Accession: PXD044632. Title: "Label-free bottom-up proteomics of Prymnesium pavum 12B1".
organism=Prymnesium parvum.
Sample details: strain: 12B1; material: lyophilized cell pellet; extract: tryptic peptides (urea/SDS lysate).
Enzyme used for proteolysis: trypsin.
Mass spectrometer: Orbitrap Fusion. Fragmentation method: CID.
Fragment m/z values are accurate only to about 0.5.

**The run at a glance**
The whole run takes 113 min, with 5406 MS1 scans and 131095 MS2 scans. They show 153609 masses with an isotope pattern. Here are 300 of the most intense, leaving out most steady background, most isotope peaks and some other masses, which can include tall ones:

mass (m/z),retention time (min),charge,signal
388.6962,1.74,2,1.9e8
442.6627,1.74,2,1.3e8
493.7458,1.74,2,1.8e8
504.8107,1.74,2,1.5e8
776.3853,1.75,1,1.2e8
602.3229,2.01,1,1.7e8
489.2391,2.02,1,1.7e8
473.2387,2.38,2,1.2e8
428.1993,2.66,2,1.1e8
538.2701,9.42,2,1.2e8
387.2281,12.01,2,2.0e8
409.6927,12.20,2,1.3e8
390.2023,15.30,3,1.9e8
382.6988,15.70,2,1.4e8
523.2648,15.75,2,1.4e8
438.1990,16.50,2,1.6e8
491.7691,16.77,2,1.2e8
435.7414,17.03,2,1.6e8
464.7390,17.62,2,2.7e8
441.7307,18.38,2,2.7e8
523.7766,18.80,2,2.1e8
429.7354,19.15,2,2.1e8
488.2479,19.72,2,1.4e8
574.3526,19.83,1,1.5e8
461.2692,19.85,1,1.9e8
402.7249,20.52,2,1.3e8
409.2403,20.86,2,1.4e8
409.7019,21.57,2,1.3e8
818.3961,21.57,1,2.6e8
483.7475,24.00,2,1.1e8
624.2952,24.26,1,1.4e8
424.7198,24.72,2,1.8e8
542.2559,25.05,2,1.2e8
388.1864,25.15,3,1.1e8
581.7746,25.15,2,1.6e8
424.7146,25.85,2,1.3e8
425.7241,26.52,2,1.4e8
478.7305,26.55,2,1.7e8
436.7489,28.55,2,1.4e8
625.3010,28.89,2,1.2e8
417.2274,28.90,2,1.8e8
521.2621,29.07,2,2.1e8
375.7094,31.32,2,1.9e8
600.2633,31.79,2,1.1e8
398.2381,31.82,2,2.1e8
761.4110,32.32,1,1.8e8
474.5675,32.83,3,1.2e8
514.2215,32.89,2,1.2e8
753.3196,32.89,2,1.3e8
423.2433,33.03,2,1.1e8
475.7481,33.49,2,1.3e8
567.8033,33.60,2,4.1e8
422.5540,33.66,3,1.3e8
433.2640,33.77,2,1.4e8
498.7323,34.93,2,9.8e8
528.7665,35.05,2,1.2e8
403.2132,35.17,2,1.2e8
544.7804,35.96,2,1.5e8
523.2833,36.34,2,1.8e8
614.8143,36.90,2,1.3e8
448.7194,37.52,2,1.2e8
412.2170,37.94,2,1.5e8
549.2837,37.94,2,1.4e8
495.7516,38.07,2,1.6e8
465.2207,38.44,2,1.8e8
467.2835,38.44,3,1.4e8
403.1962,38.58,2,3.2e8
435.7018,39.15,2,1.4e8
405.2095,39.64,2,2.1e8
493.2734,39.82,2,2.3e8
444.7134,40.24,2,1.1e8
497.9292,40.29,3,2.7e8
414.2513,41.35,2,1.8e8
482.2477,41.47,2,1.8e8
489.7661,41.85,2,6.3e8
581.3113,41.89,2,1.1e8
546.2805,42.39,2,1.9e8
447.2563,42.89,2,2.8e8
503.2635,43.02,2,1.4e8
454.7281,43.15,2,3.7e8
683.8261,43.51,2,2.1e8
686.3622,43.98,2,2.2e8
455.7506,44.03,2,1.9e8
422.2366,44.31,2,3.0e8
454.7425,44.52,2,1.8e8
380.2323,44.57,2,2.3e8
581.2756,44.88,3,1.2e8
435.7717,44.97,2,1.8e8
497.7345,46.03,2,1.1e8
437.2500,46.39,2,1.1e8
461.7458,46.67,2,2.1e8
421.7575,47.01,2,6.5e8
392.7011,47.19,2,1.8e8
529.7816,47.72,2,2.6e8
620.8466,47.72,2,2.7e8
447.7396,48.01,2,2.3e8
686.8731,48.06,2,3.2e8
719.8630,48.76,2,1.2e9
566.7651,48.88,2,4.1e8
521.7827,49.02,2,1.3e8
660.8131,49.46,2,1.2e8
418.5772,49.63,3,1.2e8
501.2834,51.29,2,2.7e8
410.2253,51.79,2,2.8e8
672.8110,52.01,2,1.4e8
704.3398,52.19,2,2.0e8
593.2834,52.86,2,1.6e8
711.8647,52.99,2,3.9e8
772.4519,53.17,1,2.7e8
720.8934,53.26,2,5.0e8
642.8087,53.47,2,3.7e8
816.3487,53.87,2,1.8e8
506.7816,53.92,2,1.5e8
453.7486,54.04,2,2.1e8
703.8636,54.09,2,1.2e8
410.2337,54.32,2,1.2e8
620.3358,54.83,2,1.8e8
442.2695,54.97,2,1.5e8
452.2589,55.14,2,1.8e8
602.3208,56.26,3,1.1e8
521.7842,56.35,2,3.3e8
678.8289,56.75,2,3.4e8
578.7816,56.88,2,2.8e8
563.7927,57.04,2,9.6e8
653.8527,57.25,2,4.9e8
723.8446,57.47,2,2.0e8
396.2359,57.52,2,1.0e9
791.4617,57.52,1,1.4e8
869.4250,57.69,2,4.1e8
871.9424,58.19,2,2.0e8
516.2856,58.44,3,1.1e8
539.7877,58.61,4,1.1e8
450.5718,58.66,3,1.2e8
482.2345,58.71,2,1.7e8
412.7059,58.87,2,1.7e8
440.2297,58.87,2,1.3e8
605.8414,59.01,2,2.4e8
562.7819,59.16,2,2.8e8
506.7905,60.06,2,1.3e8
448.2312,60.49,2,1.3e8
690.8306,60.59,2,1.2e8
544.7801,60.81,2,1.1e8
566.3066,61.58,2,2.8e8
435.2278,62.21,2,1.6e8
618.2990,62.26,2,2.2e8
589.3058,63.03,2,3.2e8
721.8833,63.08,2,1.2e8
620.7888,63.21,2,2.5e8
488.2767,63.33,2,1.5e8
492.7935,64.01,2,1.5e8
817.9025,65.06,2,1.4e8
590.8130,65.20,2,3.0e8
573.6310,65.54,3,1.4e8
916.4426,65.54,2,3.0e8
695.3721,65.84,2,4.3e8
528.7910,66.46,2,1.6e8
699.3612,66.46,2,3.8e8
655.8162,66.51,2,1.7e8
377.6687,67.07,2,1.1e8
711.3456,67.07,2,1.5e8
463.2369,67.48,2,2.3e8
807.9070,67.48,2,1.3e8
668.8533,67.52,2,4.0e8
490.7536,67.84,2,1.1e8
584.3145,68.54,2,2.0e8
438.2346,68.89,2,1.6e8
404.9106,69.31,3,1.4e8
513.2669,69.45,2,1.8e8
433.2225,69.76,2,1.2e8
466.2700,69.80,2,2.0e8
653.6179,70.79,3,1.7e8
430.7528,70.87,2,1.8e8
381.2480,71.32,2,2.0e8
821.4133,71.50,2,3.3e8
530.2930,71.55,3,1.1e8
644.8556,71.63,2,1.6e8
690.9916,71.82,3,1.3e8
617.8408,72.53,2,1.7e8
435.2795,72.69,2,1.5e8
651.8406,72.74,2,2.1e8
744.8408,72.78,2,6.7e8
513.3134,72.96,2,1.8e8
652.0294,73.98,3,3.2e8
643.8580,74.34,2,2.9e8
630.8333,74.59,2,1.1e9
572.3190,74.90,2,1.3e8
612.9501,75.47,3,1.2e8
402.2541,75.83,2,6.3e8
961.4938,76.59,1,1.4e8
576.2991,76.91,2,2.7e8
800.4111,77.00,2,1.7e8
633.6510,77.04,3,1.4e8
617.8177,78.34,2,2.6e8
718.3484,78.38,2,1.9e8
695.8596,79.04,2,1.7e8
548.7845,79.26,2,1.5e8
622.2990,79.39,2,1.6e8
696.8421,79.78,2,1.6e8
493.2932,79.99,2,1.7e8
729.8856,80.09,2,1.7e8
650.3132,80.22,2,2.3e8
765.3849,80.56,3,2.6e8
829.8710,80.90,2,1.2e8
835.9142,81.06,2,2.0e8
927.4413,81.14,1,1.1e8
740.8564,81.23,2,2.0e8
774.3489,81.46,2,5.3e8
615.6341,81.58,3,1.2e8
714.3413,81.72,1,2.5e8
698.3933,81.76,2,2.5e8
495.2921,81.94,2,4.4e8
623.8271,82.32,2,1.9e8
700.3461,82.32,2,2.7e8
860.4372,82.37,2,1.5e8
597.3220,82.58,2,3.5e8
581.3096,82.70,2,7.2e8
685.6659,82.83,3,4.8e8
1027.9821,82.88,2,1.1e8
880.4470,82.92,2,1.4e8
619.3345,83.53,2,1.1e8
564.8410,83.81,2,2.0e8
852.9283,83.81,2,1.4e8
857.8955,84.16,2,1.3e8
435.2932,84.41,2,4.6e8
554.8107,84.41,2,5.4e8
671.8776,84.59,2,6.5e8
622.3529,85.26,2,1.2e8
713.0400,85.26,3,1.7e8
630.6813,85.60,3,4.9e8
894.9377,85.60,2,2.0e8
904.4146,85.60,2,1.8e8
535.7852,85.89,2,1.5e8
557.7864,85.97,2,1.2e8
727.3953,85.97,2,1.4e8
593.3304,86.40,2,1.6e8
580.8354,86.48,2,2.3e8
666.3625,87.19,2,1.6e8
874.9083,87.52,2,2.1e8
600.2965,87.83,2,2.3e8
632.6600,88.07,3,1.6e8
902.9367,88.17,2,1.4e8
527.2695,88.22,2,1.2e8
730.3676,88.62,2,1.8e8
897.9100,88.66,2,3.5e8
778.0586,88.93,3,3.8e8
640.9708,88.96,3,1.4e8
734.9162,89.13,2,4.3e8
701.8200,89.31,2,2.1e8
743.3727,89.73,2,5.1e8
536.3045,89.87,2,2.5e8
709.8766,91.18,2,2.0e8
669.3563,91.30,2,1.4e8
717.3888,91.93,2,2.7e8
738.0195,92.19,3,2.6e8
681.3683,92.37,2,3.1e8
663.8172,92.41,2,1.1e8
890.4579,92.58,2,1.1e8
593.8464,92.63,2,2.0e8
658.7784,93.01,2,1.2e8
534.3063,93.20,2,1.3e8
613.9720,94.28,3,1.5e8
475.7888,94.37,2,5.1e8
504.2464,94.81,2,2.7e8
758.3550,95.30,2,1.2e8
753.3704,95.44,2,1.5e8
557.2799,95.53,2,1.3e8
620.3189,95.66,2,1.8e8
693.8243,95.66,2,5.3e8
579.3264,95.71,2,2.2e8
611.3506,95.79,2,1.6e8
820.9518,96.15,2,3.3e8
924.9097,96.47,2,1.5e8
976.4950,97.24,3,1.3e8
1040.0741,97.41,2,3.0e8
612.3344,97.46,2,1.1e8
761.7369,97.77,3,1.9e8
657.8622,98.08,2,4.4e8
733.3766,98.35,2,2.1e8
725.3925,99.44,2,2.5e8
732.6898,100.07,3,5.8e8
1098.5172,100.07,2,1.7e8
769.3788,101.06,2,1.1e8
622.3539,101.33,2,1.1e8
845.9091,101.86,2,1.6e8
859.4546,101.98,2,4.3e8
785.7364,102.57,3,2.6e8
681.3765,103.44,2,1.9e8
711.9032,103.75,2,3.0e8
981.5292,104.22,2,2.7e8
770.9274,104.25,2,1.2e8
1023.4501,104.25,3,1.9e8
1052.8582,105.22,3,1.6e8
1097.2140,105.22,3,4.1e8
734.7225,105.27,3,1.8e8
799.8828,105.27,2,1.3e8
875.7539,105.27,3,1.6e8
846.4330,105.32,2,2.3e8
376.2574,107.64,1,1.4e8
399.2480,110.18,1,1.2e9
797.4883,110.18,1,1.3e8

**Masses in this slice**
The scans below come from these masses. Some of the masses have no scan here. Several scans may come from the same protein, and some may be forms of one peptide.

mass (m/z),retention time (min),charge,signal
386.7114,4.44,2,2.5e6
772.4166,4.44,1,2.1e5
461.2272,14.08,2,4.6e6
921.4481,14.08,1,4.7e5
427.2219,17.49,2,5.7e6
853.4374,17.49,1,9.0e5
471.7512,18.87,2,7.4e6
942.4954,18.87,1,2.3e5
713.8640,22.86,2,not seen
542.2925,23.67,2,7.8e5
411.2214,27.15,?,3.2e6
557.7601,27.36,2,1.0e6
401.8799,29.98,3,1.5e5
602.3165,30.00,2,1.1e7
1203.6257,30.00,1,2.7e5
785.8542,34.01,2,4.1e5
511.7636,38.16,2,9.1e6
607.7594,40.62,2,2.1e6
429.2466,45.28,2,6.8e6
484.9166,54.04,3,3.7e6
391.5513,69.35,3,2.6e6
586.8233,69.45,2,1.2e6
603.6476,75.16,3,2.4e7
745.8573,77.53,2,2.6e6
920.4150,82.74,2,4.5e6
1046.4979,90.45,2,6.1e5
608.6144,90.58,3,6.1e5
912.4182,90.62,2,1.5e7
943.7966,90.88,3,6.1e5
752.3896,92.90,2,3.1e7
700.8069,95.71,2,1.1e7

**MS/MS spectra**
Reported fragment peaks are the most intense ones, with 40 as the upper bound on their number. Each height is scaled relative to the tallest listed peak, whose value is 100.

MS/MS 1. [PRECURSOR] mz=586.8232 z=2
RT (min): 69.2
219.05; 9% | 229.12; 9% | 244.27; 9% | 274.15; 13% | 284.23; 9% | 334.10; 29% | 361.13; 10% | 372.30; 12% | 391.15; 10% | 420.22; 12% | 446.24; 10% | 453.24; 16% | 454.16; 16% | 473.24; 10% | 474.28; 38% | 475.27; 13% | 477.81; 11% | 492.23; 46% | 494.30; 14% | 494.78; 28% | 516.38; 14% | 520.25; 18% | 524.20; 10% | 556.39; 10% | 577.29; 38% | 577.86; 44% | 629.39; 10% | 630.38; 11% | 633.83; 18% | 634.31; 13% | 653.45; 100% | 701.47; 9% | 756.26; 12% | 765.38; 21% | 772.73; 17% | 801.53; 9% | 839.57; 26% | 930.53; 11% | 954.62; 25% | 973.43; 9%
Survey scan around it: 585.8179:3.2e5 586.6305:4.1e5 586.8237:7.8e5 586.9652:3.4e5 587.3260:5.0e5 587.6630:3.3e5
Best match: FADWPALKPK
Conf.: 0.99
Other possibilities: none found
Protein: Glutathione transferase (AB1Y20_001821, A0AB34K9P9)
Annotation: 244.27 y2 | 372.30 y3 | 556.39 y5 | 653.45 y6 | 839.57 y7 | 954.62 y8 | 477.81 y8^2 | 219.05 b2 | 334.10 b3 | 520.25 b4 | 801.53 b7 | 492.23 a4 | 577.86 prec-H2O^2

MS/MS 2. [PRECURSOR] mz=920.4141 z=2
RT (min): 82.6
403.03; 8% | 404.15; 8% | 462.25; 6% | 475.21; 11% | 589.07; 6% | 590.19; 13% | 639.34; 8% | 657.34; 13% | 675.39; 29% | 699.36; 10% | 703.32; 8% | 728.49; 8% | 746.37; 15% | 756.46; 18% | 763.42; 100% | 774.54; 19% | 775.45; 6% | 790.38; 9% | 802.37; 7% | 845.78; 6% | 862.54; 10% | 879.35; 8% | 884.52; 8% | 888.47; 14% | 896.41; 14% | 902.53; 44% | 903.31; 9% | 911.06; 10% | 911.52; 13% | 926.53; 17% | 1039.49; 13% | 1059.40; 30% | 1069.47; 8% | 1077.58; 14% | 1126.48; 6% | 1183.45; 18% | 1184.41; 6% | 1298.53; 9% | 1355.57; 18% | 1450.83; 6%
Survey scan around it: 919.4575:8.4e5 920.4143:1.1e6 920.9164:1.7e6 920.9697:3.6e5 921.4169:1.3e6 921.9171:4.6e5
Best match: WAGGLGDGSLYPSGM(ox)AER
Conf.: 0.90
Other possibilities: none found
Protein: Glutathione transferase (AB1Y20_001821, A0AB34K9P9)
Annotation: 763.42 y7 | 926.53 y8 | 1039.49 y9 | 1126.48 y10 | 1183.45 y11 | 1298.53 y12 | 1355.57 y13 | 657.34 b7 | 1077.58 b11 | 746.37 y7-NH3 | 1450.83 y14-H2O | 639.34 b7-H2O | 896.41 b10-H2O | 1059.40 b11-H2O | 911.52 prec-H2O^2 | 1184.41 y11+i

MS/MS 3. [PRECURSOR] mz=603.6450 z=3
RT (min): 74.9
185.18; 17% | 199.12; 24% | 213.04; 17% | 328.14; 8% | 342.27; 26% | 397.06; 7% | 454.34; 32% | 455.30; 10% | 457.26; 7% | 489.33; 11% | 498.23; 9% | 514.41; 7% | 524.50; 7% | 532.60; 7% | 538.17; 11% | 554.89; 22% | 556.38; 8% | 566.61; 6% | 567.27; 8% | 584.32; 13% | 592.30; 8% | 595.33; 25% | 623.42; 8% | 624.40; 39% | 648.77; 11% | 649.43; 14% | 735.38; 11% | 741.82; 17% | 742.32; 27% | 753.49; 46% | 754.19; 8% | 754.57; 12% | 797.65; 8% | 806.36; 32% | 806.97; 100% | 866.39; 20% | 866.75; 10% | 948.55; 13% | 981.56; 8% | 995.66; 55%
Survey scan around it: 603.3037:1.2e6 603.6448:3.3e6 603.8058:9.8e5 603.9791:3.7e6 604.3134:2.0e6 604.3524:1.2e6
Best match: unknown

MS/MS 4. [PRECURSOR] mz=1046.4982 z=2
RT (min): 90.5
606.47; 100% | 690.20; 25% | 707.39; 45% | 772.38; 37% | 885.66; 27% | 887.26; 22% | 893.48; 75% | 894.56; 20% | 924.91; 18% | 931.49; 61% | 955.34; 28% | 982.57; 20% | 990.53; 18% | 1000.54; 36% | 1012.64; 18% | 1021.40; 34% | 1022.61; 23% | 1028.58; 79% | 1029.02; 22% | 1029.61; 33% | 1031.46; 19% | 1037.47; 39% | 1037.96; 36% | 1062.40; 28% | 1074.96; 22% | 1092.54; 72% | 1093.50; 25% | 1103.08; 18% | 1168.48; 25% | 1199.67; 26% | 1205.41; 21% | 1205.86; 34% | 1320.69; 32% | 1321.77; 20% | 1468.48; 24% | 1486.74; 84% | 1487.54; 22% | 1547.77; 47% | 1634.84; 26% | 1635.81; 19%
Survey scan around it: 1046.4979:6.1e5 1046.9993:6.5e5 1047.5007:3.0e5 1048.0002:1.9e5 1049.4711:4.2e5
Best match: WAEASGGLDLAQGETPAFSGK
Conf.: 0.90
Other possibilities: none found
Protein: NAD(P)-binding protein (AB1Y20_022893, A0AB34JF17)
Annotation: 606.47 y6 | 707.39 y7 | 893.48 y9 | 1021.40 y10 | 1092.54 y11 | 1205.86 y12 | 1320.69 y13 | 1547.77 y16 | 1634.84 y17 | 772.38 b8 | 1000.54 b10 | 1199.67 b12 | 1486.74 b15 | 982.57 b10-H2O | 1037.47 prec-H2O^2 | 894.56 y9+i | 1093.50 y11+i | 1321.77 y13+i | 1635.81 y17+i

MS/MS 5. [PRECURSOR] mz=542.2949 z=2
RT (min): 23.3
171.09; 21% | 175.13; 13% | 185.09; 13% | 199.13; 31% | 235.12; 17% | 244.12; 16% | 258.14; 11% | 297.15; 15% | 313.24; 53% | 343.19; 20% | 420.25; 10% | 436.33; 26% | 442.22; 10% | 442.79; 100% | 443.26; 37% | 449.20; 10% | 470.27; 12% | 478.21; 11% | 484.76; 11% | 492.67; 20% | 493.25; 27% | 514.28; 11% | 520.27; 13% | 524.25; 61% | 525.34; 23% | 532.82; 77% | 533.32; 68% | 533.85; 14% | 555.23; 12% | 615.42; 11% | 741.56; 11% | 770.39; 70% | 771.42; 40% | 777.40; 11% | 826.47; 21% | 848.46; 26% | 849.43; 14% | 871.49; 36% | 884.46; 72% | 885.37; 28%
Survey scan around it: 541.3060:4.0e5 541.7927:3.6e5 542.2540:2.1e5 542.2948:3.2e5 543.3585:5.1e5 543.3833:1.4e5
Best match: TRPSLGEAPR
Conf.: 0.55
Other possibilities: none of these (confidence 0.45)
Protein: shikimate kinase (AB1Y20_000688, A0AB34K8V7), if the peptide is right
Annotation: 175.13 y1 | 343.19 y3 | 826.47 y8 | 258.14 b2 | 442.22 b4 | 555.23 b5 | 741.56 b7 | 532.82 prec-H2O^2

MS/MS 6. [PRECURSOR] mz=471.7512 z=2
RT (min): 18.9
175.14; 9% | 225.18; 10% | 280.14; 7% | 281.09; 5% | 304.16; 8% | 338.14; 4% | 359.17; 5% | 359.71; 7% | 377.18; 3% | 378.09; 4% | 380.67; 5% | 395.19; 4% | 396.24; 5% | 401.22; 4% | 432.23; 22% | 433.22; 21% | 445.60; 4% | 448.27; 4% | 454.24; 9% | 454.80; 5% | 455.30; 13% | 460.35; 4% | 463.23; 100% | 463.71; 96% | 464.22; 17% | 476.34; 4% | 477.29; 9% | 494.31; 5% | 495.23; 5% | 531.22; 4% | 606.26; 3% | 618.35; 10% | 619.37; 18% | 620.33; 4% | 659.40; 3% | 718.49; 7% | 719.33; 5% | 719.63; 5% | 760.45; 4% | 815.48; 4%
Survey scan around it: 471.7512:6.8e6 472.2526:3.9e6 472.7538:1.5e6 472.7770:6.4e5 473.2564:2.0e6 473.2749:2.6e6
Best match: QPVSVQER
Conf.: 0.99
Other possibilities: none found
Protein: O-methyltransferase domain-containing protein (AB1Y20_013138, A0AB34IM92)
Annotation: 175.14 y1 | 304.16 y2 | 432.23 y3 | 531.22 y4 | 618.35 y5 | 359.17 y6^2 | 395.19 b4-NH3 | 494.31 b5-NH3 | 463.23 prec-H2O^2 | 463.71 prec-NH3^2

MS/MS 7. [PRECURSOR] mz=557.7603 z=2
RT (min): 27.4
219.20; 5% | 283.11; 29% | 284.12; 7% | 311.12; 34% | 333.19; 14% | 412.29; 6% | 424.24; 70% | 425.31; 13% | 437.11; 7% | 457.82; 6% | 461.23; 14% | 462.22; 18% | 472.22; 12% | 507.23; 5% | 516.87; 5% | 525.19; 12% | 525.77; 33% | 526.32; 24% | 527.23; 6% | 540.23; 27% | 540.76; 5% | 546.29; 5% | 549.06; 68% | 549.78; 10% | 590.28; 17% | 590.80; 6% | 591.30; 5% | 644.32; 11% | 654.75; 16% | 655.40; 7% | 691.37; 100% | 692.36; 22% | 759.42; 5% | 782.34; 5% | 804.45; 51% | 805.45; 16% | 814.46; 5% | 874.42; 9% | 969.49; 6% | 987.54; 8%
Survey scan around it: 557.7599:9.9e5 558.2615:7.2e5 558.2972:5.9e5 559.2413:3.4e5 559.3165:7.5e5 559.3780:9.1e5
Best match: M(ox)YITQEGTR
Conf.: 0.99
Other possibilities: none found
Protein: MHD domain-containing protein (AB1Y20_016613, A0AB34IAB7)
Annotation: 333.19 y3 | 462.22 y4 | 590.28 y5 | 691.37 y6 | 804.45 y7 | 311.12 b2 | 424.24 b3 | 525.19 b4 | 782.34 b6 | 507.23 b4-H2O | 283.11 a2 | 549.06 prec-H2O^2 | 425.31 b3+i | 692.36 y6+i | 805.45 y7+i

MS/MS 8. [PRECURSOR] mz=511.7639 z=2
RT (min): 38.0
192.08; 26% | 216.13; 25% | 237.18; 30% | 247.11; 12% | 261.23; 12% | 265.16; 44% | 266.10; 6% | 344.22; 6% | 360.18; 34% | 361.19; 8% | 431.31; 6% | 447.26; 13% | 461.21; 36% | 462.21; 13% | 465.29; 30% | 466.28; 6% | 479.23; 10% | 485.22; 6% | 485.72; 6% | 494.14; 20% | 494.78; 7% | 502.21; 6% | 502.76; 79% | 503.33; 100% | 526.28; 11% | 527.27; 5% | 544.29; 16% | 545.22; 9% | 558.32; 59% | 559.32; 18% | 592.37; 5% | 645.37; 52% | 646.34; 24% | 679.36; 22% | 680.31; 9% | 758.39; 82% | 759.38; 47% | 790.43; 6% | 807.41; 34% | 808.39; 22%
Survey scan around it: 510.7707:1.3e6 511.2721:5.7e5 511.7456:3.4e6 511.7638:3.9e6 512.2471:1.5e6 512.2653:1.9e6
Best match: YTLSPNTAR
Conf.: 0.99
Other possibilities: none found
Protein: O-methyltransferase domain-containing protein (AB1Y20_013138, A0AB34IM92)
Annotation: 461.21 y4 | 558.32 y5 | 645.37 y6 | 758.39 y7 | 265.16 b2 | 465.29 b4 | 247.11 b2-H2O | 360.18 b3-H2O | 447.26 b4-H2O | 544.29 b5-H2O | 237.18 a2 | 502.76 prec-H2O^2 | 462.21 y4+i | 466.28 b4+i | 559.32 y5+i | 646.34 y6+i | 759.38 y7+i

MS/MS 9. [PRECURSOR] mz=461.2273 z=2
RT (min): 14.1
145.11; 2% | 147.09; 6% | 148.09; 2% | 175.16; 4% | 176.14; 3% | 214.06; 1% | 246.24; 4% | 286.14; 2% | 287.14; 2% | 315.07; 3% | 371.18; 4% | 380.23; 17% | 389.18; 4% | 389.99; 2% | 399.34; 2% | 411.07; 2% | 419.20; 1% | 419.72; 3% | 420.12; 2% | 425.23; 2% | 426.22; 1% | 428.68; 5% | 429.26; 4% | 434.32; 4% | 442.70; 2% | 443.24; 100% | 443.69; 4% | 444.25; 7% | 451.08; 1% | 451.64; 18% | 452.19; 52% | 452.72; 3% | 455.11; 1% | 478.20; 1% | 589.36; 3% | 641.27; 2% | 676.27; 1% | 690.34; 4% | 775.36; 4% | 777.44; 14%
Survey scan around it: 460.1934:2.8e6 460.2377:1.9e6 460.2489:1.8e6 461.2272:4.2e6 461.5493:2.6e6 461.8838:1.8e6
Best match: GSSTEDVVK
Conf.: 0.98
Other possibilities: none found
Protein: protein-synthesizing GTPase (AB1Y20_012832, A0AB34ILW7)
Annotation: 147.09 y1 | 246.24 y2 | 589.36 y5 | 690.34 y6 | 777.44 y7 | 389.18 y7^2 | 145.11 b2 | 676.27 b7 | 775.36 b8 | 443.24 y4-NH3 | 380.23 y7-H2O^2 | 315.07 b4-H2O | 452.19 prec-H2O^2

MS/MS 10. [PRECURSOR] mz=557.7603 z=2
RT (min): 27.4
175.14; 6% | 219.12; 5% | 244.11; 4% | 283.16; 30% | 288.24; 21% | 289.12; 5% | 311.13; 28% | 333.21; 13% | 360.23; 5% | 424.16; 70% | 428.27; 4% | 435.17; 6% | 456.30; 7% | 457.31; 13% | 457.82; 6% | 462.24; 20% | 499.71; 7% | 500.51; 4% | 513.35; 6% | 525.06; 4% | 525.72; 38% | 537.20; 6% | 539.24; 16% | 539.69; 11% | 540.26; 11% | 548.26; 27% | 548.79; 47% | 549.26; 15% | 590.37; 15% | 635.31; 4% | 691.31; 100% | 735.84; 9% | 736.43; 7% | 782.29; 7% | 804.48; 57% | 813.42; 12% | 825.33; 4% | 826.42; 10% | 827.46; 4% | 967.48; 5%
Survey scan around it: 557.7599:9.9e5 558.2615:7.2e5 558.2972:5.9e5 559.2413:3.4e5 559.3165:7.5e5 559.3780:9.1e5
Same precursor as scan 7 and at about the same time. The peaks in common include scan 7's b2, b3, b6, y3, y4, y5, y6 and y7.
Best match: M(ox)YITQEGTR
Conf.: 0.99
Other possibilities: none found
Protein: MHD domain-containing protein (AB1Y20_016613, A0AB34IAB7)
Annotation: 175.14 y1 | 333.21 y3 | 462.24 y4 | 590.37 y5 | 691.31 y6 | 804.48 y7 | 967.48 y8 | 311.13 b2 | 424.16 b3 | 782.29 b6 | 635.31 b5-H2O | 283.16 a2 | 548.79 prec-H2O^2

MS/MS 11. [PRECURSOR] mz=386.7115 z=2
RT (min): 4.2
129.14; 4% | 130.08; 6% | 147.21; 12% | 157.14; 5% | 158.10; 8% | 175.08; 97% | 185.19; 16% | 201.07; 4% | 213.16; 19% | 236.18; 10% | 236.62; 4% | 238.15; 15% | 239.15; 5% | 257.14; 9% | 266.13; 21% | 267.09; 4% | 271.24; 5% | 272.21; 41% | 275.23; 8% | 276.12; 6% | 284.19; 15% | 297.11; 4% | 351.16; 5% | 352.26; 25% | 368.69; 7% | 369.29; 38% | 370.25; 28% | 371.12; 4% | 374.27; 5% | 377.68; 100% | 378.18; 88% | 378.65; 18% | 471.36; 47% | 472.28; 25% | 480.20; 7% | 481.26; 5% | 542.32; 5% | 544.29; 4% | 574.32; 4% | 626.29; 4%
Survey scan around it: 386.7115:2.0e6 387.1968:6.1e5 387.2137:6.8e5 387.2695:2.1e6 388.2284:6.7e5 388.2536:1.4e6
Best match: ETAPVQK
Conf.: 0.99
Other possibilities: none found
Protein: Glutathione transferase (AB1Y20_001821, A0AB34K9P9)
Annotation: 147.21 y1 | 275.23 y2 | 374.27 y3 | 471.36 y4 | 236.18 y4^2 | 542.32 y5 | 626.29 b6 | 129.14 y1-H2O | 130.08 y1-NH3 | 257.14 y2-H2O | 213.16 b2-H2O | 284.19 b3-H2O | 480.20 b5-H2O | 377.68 prec-H2O^2

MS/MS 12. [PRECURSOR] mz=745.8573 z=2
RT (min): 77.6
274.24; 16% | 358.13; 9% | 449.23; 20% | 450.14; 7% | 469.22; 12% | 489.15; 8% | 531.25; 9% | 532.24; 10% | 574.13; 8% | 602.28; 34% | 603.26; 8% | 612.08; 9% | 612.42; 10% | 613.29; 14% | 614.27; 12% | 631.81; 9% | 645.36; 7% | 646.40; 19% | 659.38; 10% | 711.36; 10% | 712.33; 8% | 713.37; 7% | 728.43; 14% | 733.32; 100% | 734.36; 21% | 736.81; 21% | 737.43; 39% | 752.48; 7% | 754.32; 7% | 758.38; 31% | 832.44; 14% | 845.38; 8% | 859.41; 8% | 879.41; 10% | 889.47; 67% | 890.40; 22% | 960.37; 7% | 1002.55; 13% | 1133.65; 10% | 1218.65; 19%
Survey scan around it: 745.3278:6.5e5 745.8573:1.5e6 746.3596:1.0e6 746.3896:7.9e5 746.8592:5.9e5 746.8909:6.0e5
Best match: VEEMLGVSDDLQR
Conf.: 0.99
Other possibilities: none found
Protein: Glutathione transferase (AB1Y20_001821, A0AB34K9P9)
Annotation: 531.25 y4 | 646.40 y5 | 733.32 y6 | 832.44 y7 | 889.47 y8 | 1002.55 y9 | 1133.65 y10 | 631.81 y11^2 | 358.13 b3 | 489.15 b4 | 602.28 b5 | 659.38 b6 | 758.38 b7 | 845.38 b8 | 960.37 b9 | 736.81 prec-H2O^2 | 603.26 b5+i | 734.36 y6+i | 890.40 y8+i

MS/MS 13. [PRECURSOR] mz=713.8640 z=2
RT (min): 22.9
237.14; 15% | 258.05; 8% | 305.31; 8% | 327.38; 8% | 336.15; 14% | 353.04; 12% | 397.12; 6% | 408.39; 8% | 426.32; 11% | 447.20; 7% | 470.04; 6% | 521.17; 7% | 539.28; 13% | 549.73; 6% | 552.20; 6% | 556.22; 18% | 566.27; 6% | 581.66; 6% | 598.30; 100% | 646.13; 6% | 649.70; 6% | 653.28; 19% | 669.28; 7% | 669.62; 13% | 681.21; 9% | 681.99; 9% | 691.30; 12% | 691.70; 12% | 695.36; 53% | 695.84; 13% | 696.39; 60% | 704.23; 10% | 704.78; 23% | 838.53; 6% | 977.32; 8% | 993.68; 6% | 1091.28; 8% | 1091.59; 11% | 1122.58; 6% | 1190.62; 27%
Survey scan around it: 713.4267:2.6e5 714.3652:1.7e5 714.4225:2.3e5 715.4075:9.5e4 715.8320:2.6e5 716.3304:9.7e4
Best match: VHVNQISQSETGK
Conf.: 0.99
Other possibilities: none found
Protein: Uncharacterized protein (AB1Y20_002262, A0AB34J8N1)
Annotation: 305.31 y3 | 521.17 y5 | 977.32 y9 | 1091.59 y10 | 1190.62 y11 | 237.14 b2 | 336.15 b3 | 691.30 b6 | 993.68 b9 | 1122.58 b10 | 704.78 prec-H2O^2

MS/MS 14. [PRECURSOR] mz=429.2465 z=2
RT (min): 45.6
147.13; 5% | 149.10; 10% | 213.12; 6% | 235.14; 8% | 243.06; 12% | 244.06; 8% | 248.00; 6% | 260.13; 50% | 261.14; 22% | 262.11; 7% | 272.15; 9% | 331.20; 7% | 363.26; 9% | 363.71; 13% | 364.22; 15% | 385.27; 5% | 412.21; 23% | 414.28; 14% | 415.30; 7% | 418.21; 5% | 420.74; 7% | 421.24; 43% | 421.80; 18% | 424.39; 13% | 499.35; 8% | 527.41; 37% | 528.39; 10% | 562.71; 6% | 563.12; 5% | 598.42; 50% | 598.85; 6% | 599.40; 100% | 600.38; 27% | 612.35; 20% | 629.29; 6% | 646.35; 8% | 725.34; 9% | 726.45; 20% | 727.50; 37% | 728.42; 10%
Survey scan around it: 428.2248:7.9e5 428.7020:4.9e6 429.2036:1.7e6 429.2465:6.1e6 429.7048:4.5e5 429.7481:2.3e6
Best match: MQALPAVK
Conf.: 0.99
Other possibilities: none found
Protein: Glutathione transferase (AB1Y20_001821, A0AB34K9P9)
Annotation: 147.13 y1 | 414.28 y4 | 527.41 y5 | 598.42 y6 | 726.45 y7 | 364.22 y7^2 | 260.13 b2 | 331.20 b3 | 612.35 b6 | 243.06 b2-NH3 | 528.39 y5+i

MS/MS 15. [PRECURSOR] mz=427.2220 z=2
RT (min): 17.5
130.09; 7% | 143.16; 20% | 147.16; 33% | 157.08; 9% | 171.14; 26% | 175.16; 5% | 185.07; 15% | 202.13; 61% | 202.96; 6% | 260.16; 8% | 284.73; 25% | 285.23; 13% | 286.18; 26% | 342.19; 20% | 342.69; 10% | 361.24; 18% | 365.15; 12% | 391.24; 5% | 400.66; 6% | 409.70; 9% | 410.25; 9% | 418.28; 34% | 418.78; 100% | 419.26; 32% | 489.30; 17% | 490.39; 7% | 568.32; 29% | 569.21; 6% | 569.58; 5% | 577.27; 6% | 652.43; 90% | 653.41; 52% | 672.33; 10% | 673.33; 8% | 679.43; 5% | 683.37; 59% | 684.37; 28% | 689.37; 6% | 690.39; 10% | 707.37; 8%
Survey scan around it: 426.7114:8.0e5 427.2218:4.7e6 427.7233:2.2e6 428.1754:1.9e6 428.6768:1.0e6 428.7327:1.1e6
Best match: SNYQTIK
Conf.: 0.99
Other possibilities: none found
Protein: MHD domain-containing protein (AB1Y20_016613, A0AB34IAB7)
Annotation: 147.16 y1 | 260.16 y2 | 361.24 y3 | 489.30 y4 | 652.43 y5 | 202.13 b2 | 365.15 b3 | 707.37 b6 | 130.09 y1-NH3 | 185.07 b2-NH3 | 577.27 b5-NH3 | 689.37 b6-H2O | 690.39 b6-NH3 | 679.43 a6 | 418.28 prec-H2O^2 | 490.39 y4+i

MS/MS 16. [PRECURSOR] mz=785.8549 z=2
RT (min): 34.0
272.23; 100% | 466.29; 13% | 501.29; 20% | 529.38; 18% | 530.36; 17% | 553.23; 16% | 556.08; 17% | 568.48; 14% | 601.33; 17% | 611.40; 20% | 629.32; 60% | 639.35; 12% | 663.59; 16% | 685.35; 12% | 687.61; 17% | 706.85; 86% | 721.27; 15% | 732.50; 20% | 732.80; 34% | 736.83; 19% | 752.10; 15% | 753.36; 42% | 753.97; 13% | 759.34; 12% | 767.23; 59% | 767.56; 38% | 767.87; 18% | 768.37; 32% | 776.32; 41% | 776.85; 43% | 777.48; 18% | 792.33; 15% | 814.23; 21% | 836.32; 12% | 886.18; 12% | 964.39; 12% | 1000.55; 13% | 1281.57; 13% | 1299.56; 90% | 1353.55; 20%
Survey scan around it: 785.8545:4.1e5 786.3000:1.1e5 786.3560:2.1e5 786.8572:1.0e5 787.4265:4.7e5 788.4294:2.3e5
Best match: ASPSDLNEQGAGGDPR
Conf.: 0.90
Other possibilities: none found
Protein: KATNIP domain-containing protein (AB1Y20_009755, A0AB34K636)
Annotation: 272.23 y2 | 501.29 y5 | 629.32 y7 | 1000.55 y10 | 706.85 y14^2 | 685.35 b7 | 814.23 b8 | 1299.56 b14 | 611.40 y7-H2O | 553.23 b6-H2O | 1281.57 b14-H2O | 776.85 prec-H2O^2

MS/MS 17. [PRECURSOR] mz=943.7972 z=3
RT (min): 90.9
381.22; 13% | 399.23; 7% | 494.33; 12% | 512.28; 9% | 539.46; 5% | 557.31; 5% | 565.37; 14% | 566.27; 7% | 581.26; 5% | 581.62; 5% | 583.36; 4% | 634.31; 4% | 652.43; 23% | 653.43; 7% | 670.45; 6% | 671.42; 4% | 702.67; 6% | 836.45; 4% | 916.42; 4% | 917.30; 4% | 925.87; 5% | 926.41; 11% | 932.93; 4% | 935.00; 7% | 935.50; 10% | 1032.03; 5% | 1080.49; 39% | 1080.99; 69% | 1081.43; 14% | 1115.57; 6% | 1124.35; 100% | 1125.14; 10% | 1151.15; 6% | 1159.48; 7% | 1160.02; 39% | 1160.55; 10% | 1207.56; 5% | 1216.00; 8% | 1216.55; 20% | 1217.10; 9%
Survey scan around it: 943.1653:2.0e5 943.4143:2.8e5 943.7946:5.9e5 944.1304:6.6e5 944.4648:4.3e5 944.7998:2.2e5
Best match: LATILASPPDVDDDRQNFNADALETK
Conf.: 0.60
Other possibilities: none of these (confidence 0.40)
Protein: Uncharacterized protein (AB1Y20_002262, A0AB34J8N1), if the peptide is right
Annotation: 926.41 y16^2 | 1032.03 y18^2 | 1080.99 y19^2 | 1124.35 y20^2 | 1160.02 y21^2 | 1216.55 y22^2 | 399.23 b4 | 512.28 b5 | 583.36 b6 | 670.45 b7 | 381.22 b4-H2O | 494.33 b5-H2O | 565.37 b6-H2O | 652.43 b7-H2O | 566.27 b6-H2O+i | 653.43 b7-H2O+i

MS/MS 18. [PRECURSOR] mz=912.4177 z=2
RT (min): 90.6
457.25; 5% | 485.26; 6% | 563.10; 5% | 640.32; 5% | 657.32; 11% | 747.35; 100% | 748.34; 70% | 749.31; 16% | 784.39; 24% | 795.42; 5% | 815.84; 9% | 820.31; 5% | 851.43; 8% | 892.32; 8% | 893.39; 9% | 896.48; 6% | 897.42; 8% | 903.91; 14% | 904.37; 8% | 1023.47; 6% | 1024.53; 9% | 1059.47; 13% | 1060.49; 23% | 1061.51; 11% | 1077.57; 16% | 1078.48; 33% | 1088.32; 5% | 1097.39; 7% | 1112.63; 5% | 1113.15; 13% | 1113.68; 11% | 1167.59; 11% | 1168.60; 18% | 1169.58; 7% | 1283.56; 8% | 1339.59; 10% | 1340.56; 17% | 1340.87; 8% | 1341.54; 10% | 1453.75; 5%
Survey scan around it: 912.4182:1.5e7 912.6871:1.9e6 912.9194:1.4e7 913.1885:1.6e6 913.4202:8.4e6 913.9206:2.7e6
Compared with scan 2, the neutral mass is about 15.99 Da lighter. Recurring here: that scan's b7 and b11. Moved by the same mass: that scan's y7 to 747.35, y9 to 1023.47, y11 to 1167.59, y13 to 1339.59.
Best match: WAGGLGDGSLYPSGMAER
Conf.: 0.90
Other possibilities: none found
Protein: Glutathione transferase (AB1Y20_001821, A0AB34K9P9)
Annotation: 747.35 y7 | 1023.47 y9 | 1167.59 y11 | 1339.59 y13 | 485.26 b5 | 657.32 b7 | 1077.57 b11 | 892.32 y8-H2O | 893.39 y8-NH3 | 640.32 b7-NH3 | 896.48 b10-H2O | 1059.47 b11-H2O | 457.25 a5

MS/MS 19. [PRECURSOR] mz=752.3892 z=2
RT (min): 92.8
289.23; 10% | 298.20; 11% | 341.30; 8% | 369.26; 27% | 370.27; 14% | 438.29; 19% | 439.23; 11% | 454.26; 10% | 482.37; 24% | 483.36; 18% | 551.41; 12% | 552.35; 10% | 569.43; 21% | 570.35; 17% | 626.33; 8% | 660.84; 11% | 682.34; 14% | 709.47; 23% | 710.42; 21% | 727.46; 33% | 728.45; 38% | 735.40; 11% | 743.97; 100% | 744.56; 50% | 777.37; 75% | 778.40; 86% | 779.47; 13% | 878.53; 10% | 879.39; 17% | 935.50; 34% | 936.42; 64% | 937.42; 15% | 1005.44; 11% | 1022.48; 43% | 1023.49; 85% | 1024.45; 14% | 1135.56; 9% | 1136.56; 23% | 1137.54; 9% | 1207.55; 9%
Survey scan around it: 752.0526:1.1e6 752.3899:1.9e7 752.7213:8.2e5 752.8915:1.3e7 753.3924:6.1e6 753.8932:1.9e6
Best match: LALALSGTPFEDNR
Conf.: 0.99
Other possibilities: none found
Protein: Glutathione transferase (AB1Y20_001821, A0AB34K9P9)
Annotation: 289.23 y2 | 777.37 y6 | 878.53 y7 | 935.50 y8 | 1022.48 y9 | 1135.56 y10 | 298.20 b3 | 369.26 b4 | 482.37 b5 | 569.43 b6 | 626.33 b7 | 727.46 b8 | 1005.44 y9-NH3 | 551.41 b6-H2O | 709.47 b8-H2O | 341.30 a4

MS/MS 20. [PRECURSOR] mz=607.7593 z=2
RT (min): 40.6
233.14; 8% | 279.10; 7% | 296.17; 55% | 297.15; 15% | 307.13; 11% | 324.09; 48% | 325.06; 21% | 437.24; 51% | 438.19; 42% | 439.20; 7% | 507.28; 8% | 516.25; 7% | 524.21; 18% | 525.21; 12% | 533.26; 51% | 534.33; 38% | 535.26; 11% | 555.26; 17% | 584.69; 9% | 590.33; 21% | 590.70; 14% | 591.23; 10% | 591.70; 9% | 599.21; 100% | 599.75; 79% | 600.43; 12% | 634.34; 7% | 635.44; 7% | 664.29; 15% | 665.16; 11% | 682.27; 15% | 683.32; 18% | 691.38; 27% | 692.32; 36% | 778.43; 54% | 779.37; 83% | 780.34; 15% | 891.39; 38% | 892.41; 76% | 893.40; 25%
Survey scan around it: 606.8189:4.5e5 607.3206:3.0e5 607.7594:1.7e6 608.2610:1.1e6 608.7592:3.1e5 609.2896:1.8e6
Best match: C(cam)YLSGTPEC(cam)K
Conf.: 0.99
Other possibilities: none found
Protein: MHD domain-containing protein (AB1Y20_016613, A0AB34IAB7)
Annotation: 307.13 y2 | 533.26 y4 | 634.34 y5 | 691.38 y6 | 778.43 y7 | 891.39 y8 | 324.09 b2 | 437.24 b3 | 524.21 b4 | 682.27 b6 | 779.37 b7 | 516.25 y4-NH3 | 664.29 b6-H2O | 296.17 a2 | 780.34 b7+i

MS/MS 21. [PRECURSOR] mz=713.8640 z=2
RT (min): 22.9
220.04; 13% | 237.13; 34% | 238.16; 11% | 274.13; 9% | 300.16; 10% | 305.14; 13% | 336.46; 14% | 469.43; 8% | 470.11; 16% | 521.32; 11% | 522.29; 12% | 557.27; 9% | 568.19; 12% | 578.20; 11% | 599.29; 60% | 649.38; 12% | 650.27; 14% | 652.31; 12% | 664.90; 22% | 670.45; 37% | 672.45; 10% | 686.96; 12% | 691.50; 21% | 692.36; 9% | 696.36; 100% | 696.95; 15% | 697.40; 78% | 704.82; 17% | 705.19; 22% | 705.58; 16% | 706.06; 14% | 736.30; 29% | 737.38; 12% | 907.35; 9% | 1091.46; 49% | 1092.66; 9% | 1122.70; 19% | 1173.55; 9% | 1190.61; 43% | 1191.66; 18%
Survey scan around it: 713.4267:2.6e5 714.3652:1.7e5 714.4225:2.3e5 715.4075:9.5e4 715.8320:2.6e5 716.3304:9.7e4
The same precursor as scan 13 and at about the same time. The peaks in common include that scan's b2, b6, b10, y3, y5, y10 and y11.
Best match: VHVNQISQSETGK
Conf.: 0.99
Other possibilities: none found
Protein: Uncharacterized protein (AB1Y20_002262, A0AB34J8N1)
Annotation: 305.14 y3 | 521.32 y5 | 649.38 y6 | 736.30 y7 | 1091.46 y10 | 1190.61 y11 | 237.13 b2 | 578.20 b5 | 691.50 b6 | 1122.70 b10 | 1173.55 y11-NH3 | 705.19 prec-H2O^2 | 692.36 b6+i | 737.38 y7+i | 1092.66 y10+i | 1191.66 y11+i

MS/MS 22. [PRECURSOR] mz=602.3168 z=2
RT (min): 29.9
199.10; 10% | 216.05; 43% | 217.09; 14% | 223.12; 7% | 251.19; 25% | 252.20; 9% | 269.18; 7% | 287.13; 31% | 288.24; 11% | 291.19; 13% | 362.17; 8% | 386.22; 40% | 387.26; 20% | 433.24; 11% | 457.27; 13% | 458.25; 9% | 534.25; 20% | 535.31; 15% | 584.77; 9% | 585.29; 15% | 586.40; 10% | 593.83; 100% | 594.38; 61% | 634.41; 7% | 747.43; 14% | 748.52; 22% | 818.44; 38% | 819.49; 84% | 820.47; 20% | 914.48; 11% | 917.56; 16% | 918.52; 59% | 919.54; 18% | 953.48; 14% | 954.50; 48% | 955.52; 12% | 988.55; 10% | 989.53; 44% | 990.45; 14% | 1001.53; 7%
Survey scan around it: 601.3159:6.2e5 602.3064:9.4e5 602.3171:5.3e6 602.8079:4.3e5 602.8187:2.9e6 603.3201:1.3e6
Best match: NTAVANVTAASGK
Conf.: 0.99
Other possibilities: none found
Protein: MHD domain-containing protein (AB1Y20_016613, A0AB34IAB7)
Annotation: 291.19 y3 | 362.17 y4 | 433.24 y5 | 534.25 y6 | 747.43 y8 | 818.44 y9 | 917.56 y10 | 988.55 y11 | 216.05 b2 | 287.13 b3 | 386.22 b4 | 457.27 b5 | 199.10 b2-NH3 | 269.18 b3-H2O

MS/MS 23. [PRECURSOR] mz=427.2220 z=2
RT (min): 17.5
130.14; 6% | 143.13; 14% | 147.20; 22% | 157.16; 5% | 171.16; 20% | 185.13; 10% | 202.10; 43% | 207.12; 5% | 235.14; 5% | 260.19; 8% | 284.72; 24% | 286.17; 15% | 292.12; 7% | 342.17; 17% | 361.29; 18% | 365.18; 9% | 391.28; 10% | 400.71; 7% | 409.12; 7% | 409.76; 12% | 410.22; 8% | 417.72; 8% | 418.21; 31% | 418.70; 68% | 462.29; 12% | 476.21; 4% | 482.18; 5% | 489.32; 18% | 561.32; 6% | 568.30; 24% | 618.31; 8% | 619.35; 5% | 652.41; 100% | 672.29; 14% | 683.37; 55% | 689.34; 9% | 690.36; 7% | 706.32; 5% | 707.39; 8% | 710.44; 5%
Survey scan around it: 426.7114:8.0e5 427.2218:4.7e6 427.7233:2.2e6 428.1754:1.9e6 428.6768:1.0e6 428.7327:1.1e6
Same precursor as scan 15 and at about the same time. Shared peaks include scan 15's b2, b3, b6, y1, y2, y3, y4 and y5.
Best match: SNYQTIK
Conf.: 0.99
Other possibilities: none found
Protein: MHD domain-containing protein (AB1Y20_016613, A0AB34IAB7)
Annotation: 147.20 y1 | 260.19 y2 | 361.29 y3 | 489.32 y4 | 652.41 y5 | 202.10 b2 | 365.18 b3 | 707.39 b6 | 130.14 y1-NH3 | 185.13 b2-NH3 | 476.21 b4-NH3 | 689.34 b6-H2O | 418.70 prec-H2O^2

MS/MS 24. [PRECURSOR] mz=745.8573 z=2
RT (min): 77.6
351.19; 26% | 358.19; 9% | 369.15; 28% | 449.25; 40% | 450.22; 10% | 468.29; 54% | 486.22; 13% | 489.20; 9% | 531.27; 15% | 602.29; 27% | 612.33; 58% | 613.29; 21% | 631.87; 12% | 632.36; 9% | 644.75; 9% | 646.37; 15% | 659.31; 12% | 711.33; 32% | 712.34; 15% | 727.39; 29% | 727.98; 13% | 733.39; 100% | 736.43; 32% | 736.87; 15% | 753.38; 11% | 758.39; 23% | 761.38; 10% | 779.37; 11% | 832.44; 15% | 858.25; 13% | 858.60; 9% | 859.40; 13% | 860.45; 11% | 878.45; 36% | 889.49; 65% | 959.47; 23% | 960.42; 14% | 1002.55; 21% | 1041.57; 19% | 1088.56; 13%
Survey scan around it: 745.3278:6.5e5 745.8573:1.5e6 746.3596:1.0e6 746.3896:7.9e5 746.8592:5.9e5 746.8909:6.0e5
The same precursor as scan 12 and at about the same time. Recurring here: scan 12's b7, y4, y5, y6, y7, y8, y9 and y11^2.
Best match: VEEMLGVSDDLQR
Conf.: 0.99
Other possibilities: none found
Protein: Glutathione transferase (AB1Y20_001821, A0AB34K9P9)
Annotation: 531.27 y4 | 646.37 y5 | 733.39 y6 | 832.44 y7 | 889.49 y8 | 1002.55 y9 | 631.87 y11^2 | 358.19 b3 | 489.20 b4 | 602.29 b5 | 659.31 b6 | 758.39 b7 | 736.43 prec-H2O^2

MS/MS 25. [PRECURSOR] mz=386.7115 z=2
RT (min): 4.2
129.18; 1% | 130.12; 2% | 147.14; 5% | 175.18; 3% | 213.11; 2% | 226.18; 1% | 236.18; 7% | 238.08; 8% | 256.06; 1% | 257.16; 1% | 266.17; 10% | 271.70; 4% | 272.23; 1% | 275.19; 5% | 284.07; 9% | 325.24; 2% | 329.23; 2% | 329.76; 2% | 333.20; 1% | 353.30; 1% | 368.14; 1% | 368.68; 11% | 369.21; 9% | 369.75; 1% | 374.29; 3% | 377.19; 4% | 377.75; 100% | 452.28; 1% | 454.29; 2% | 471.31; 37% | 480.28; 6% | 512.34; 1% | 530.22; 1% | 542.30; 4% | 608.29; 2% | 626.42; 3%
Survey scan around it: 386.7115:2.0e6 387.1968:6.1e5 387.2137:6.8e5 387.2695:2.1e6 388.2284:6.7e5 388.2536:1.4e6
The same precursor as scan 11 and at about the same time. Recurring here: scan 11's y1, y2, y3, y4, y4^2 and y5.
Best match: ETAPVQK
Conf.: 0.99
Other possibilities: none found
Protein: Glutathione transferase (AB1Y20_001821, A0AB34K9P9)
Annotation: 147.14 y1 | 275.19 y2 | 374.29 y3 | 471.31 y4 | 236.18 y4^2 | 542.30 y5 | 271.70 y5^2 | 284.07 b3-H2O | 480.28 b5-H2O | 608.29 b6-H2O | 377.75 prec-H2O^2

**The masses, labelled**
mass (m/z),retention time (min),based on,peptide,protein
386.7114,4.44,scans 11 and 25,ETAPVQK,Glutathione transferase (A0AB34K9P9)
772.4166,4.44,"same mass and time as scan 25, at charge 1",ETAPVQK,Glutathione transferase (A0AB34K9P9)
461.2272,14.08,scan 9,GSSTEDVVK,protein-synthesizing GTPase (A0AB34ILW7)
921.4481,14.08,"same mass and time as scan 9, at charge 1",GSSTEDVVK,protein-synthesizing GTPase (A0AB34ILW7)
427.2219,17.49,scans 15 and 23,SNYQTIK,MHD domain-containing protein (A0AB34IAB7)
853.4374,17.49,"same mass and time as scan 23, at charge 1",SNYQTIK,MHD domain-containing protein (A0AB34IAB7)
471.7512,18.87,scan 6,QPVSVQER,O-methyltransferase domain-containing protein (A0AB34IM92)
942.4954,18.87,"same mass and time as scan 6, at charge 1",QPVSVQER,O-methyltransferase domain-containing protein (A0AB34IM92)
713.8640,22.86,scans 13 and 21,VHVNQISQSETGK,Uncharacterized protein (A0AB34J8N1)
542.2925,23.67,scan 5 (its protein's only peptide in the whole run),TRPSLGEAPR (uncertain),"shikimate kinase (A0AB34K8V7), if the peptide is right (rests on one peptide)"
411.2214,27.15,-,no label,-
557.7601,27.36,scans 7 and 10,M(ox)YITQEGTR,MHD domain-containing protein (A0AB34IAB7)
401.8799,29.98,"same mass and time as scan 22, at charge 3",NTAVANVTAASGK,MHD domain-containing protein (A0AB34IAB7)
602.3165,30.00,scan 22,NTAVANVTAASGK,MHD domain-containing protein (A0AB34IAB7)
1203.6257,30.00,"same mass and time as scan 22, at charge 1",NTAVANVTAASGK,MHD domain-containing protein (A0AB34IAB7)
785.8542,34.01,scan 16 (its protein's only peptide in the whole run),ASPSDLNEQGAGGDPR,KATNIP domain-containing protein (A0AB34K636) (rests on one peptide)
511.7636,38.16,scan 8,YTLSPNTAR,O-methyltransferase domain-containing protein (A0AB34IM92)
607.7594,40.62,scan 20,C(cam)YLSGTPEC(cam)K,MHD domain-containing protein (A0AB34IAB7)
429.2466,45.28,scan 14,MQALPAVK,Glutathione transferase (A0AB34K9P9)
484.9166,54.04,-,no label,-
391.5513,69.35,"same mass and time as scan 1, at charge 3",FADWPALKPK,Glutathione transferase (A0AB34K9P9)
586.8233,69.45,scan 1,FADWPALKPK,Glutathione transferase (A0AB34K9P9)
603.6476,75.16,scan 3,no label,-
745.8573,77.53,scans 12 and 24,VEEMLGVSDDLQR,Glutathione transferase (A0AB34K9P9)
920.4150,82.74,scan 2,WAGGLGDGSLYPSGM(ox)AER,Glutathione transferase (A0AB34K9P9)
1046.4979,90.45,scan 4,WAEASGGLDLAQGETPAFSGK,NAD(P)-binding protein (A0AB34JF17)
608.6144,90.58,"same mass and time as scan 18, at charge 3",WAGGLGDGSLYPSGMAER,Glutathione transferase (A0AB34K9P9)
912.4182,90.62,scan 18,WAGGLGDGSLYPSGMAER,Glutathione transferase (A0AB34K9P9)
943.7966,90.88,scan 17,LATILASPPDVDDDRQNFNADALETK (uncertain),"Uncharacterized protein (A0AB34J8N1), if the peptide is right"
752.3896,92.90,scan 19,LALALSGTPFEDNR,Glutathione transferase (A0AB34K9P9)
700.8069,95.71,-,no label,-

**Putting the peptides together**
- Scans 1, 2, 11, 12, 14, 18, 19, 24 and 25: 6 peptides of Glutathione transferase (AB1Y20_001821, A0AB34K9P9). These scans cover residues 50-63, 66-75, 100-117, 120-132, 152-158 and 231-238 of its 248 residues.
- Scans 6 and 8: 2 peptides of O-methyltransferase domain-containing protein (AB1Y20_013138, A0AB34IM92). These scans cover residues 117-125 and 249-256 of its 381 residues.
- Scans 7, 10, 15, 20, 22 and 23: 4 peptides of MHD domain-containing protein (AB1Y20_016613, A0AB34IAB7). These scans cover residues 131-139, 204-213, 328-340 and 410-416 of its 431 residues.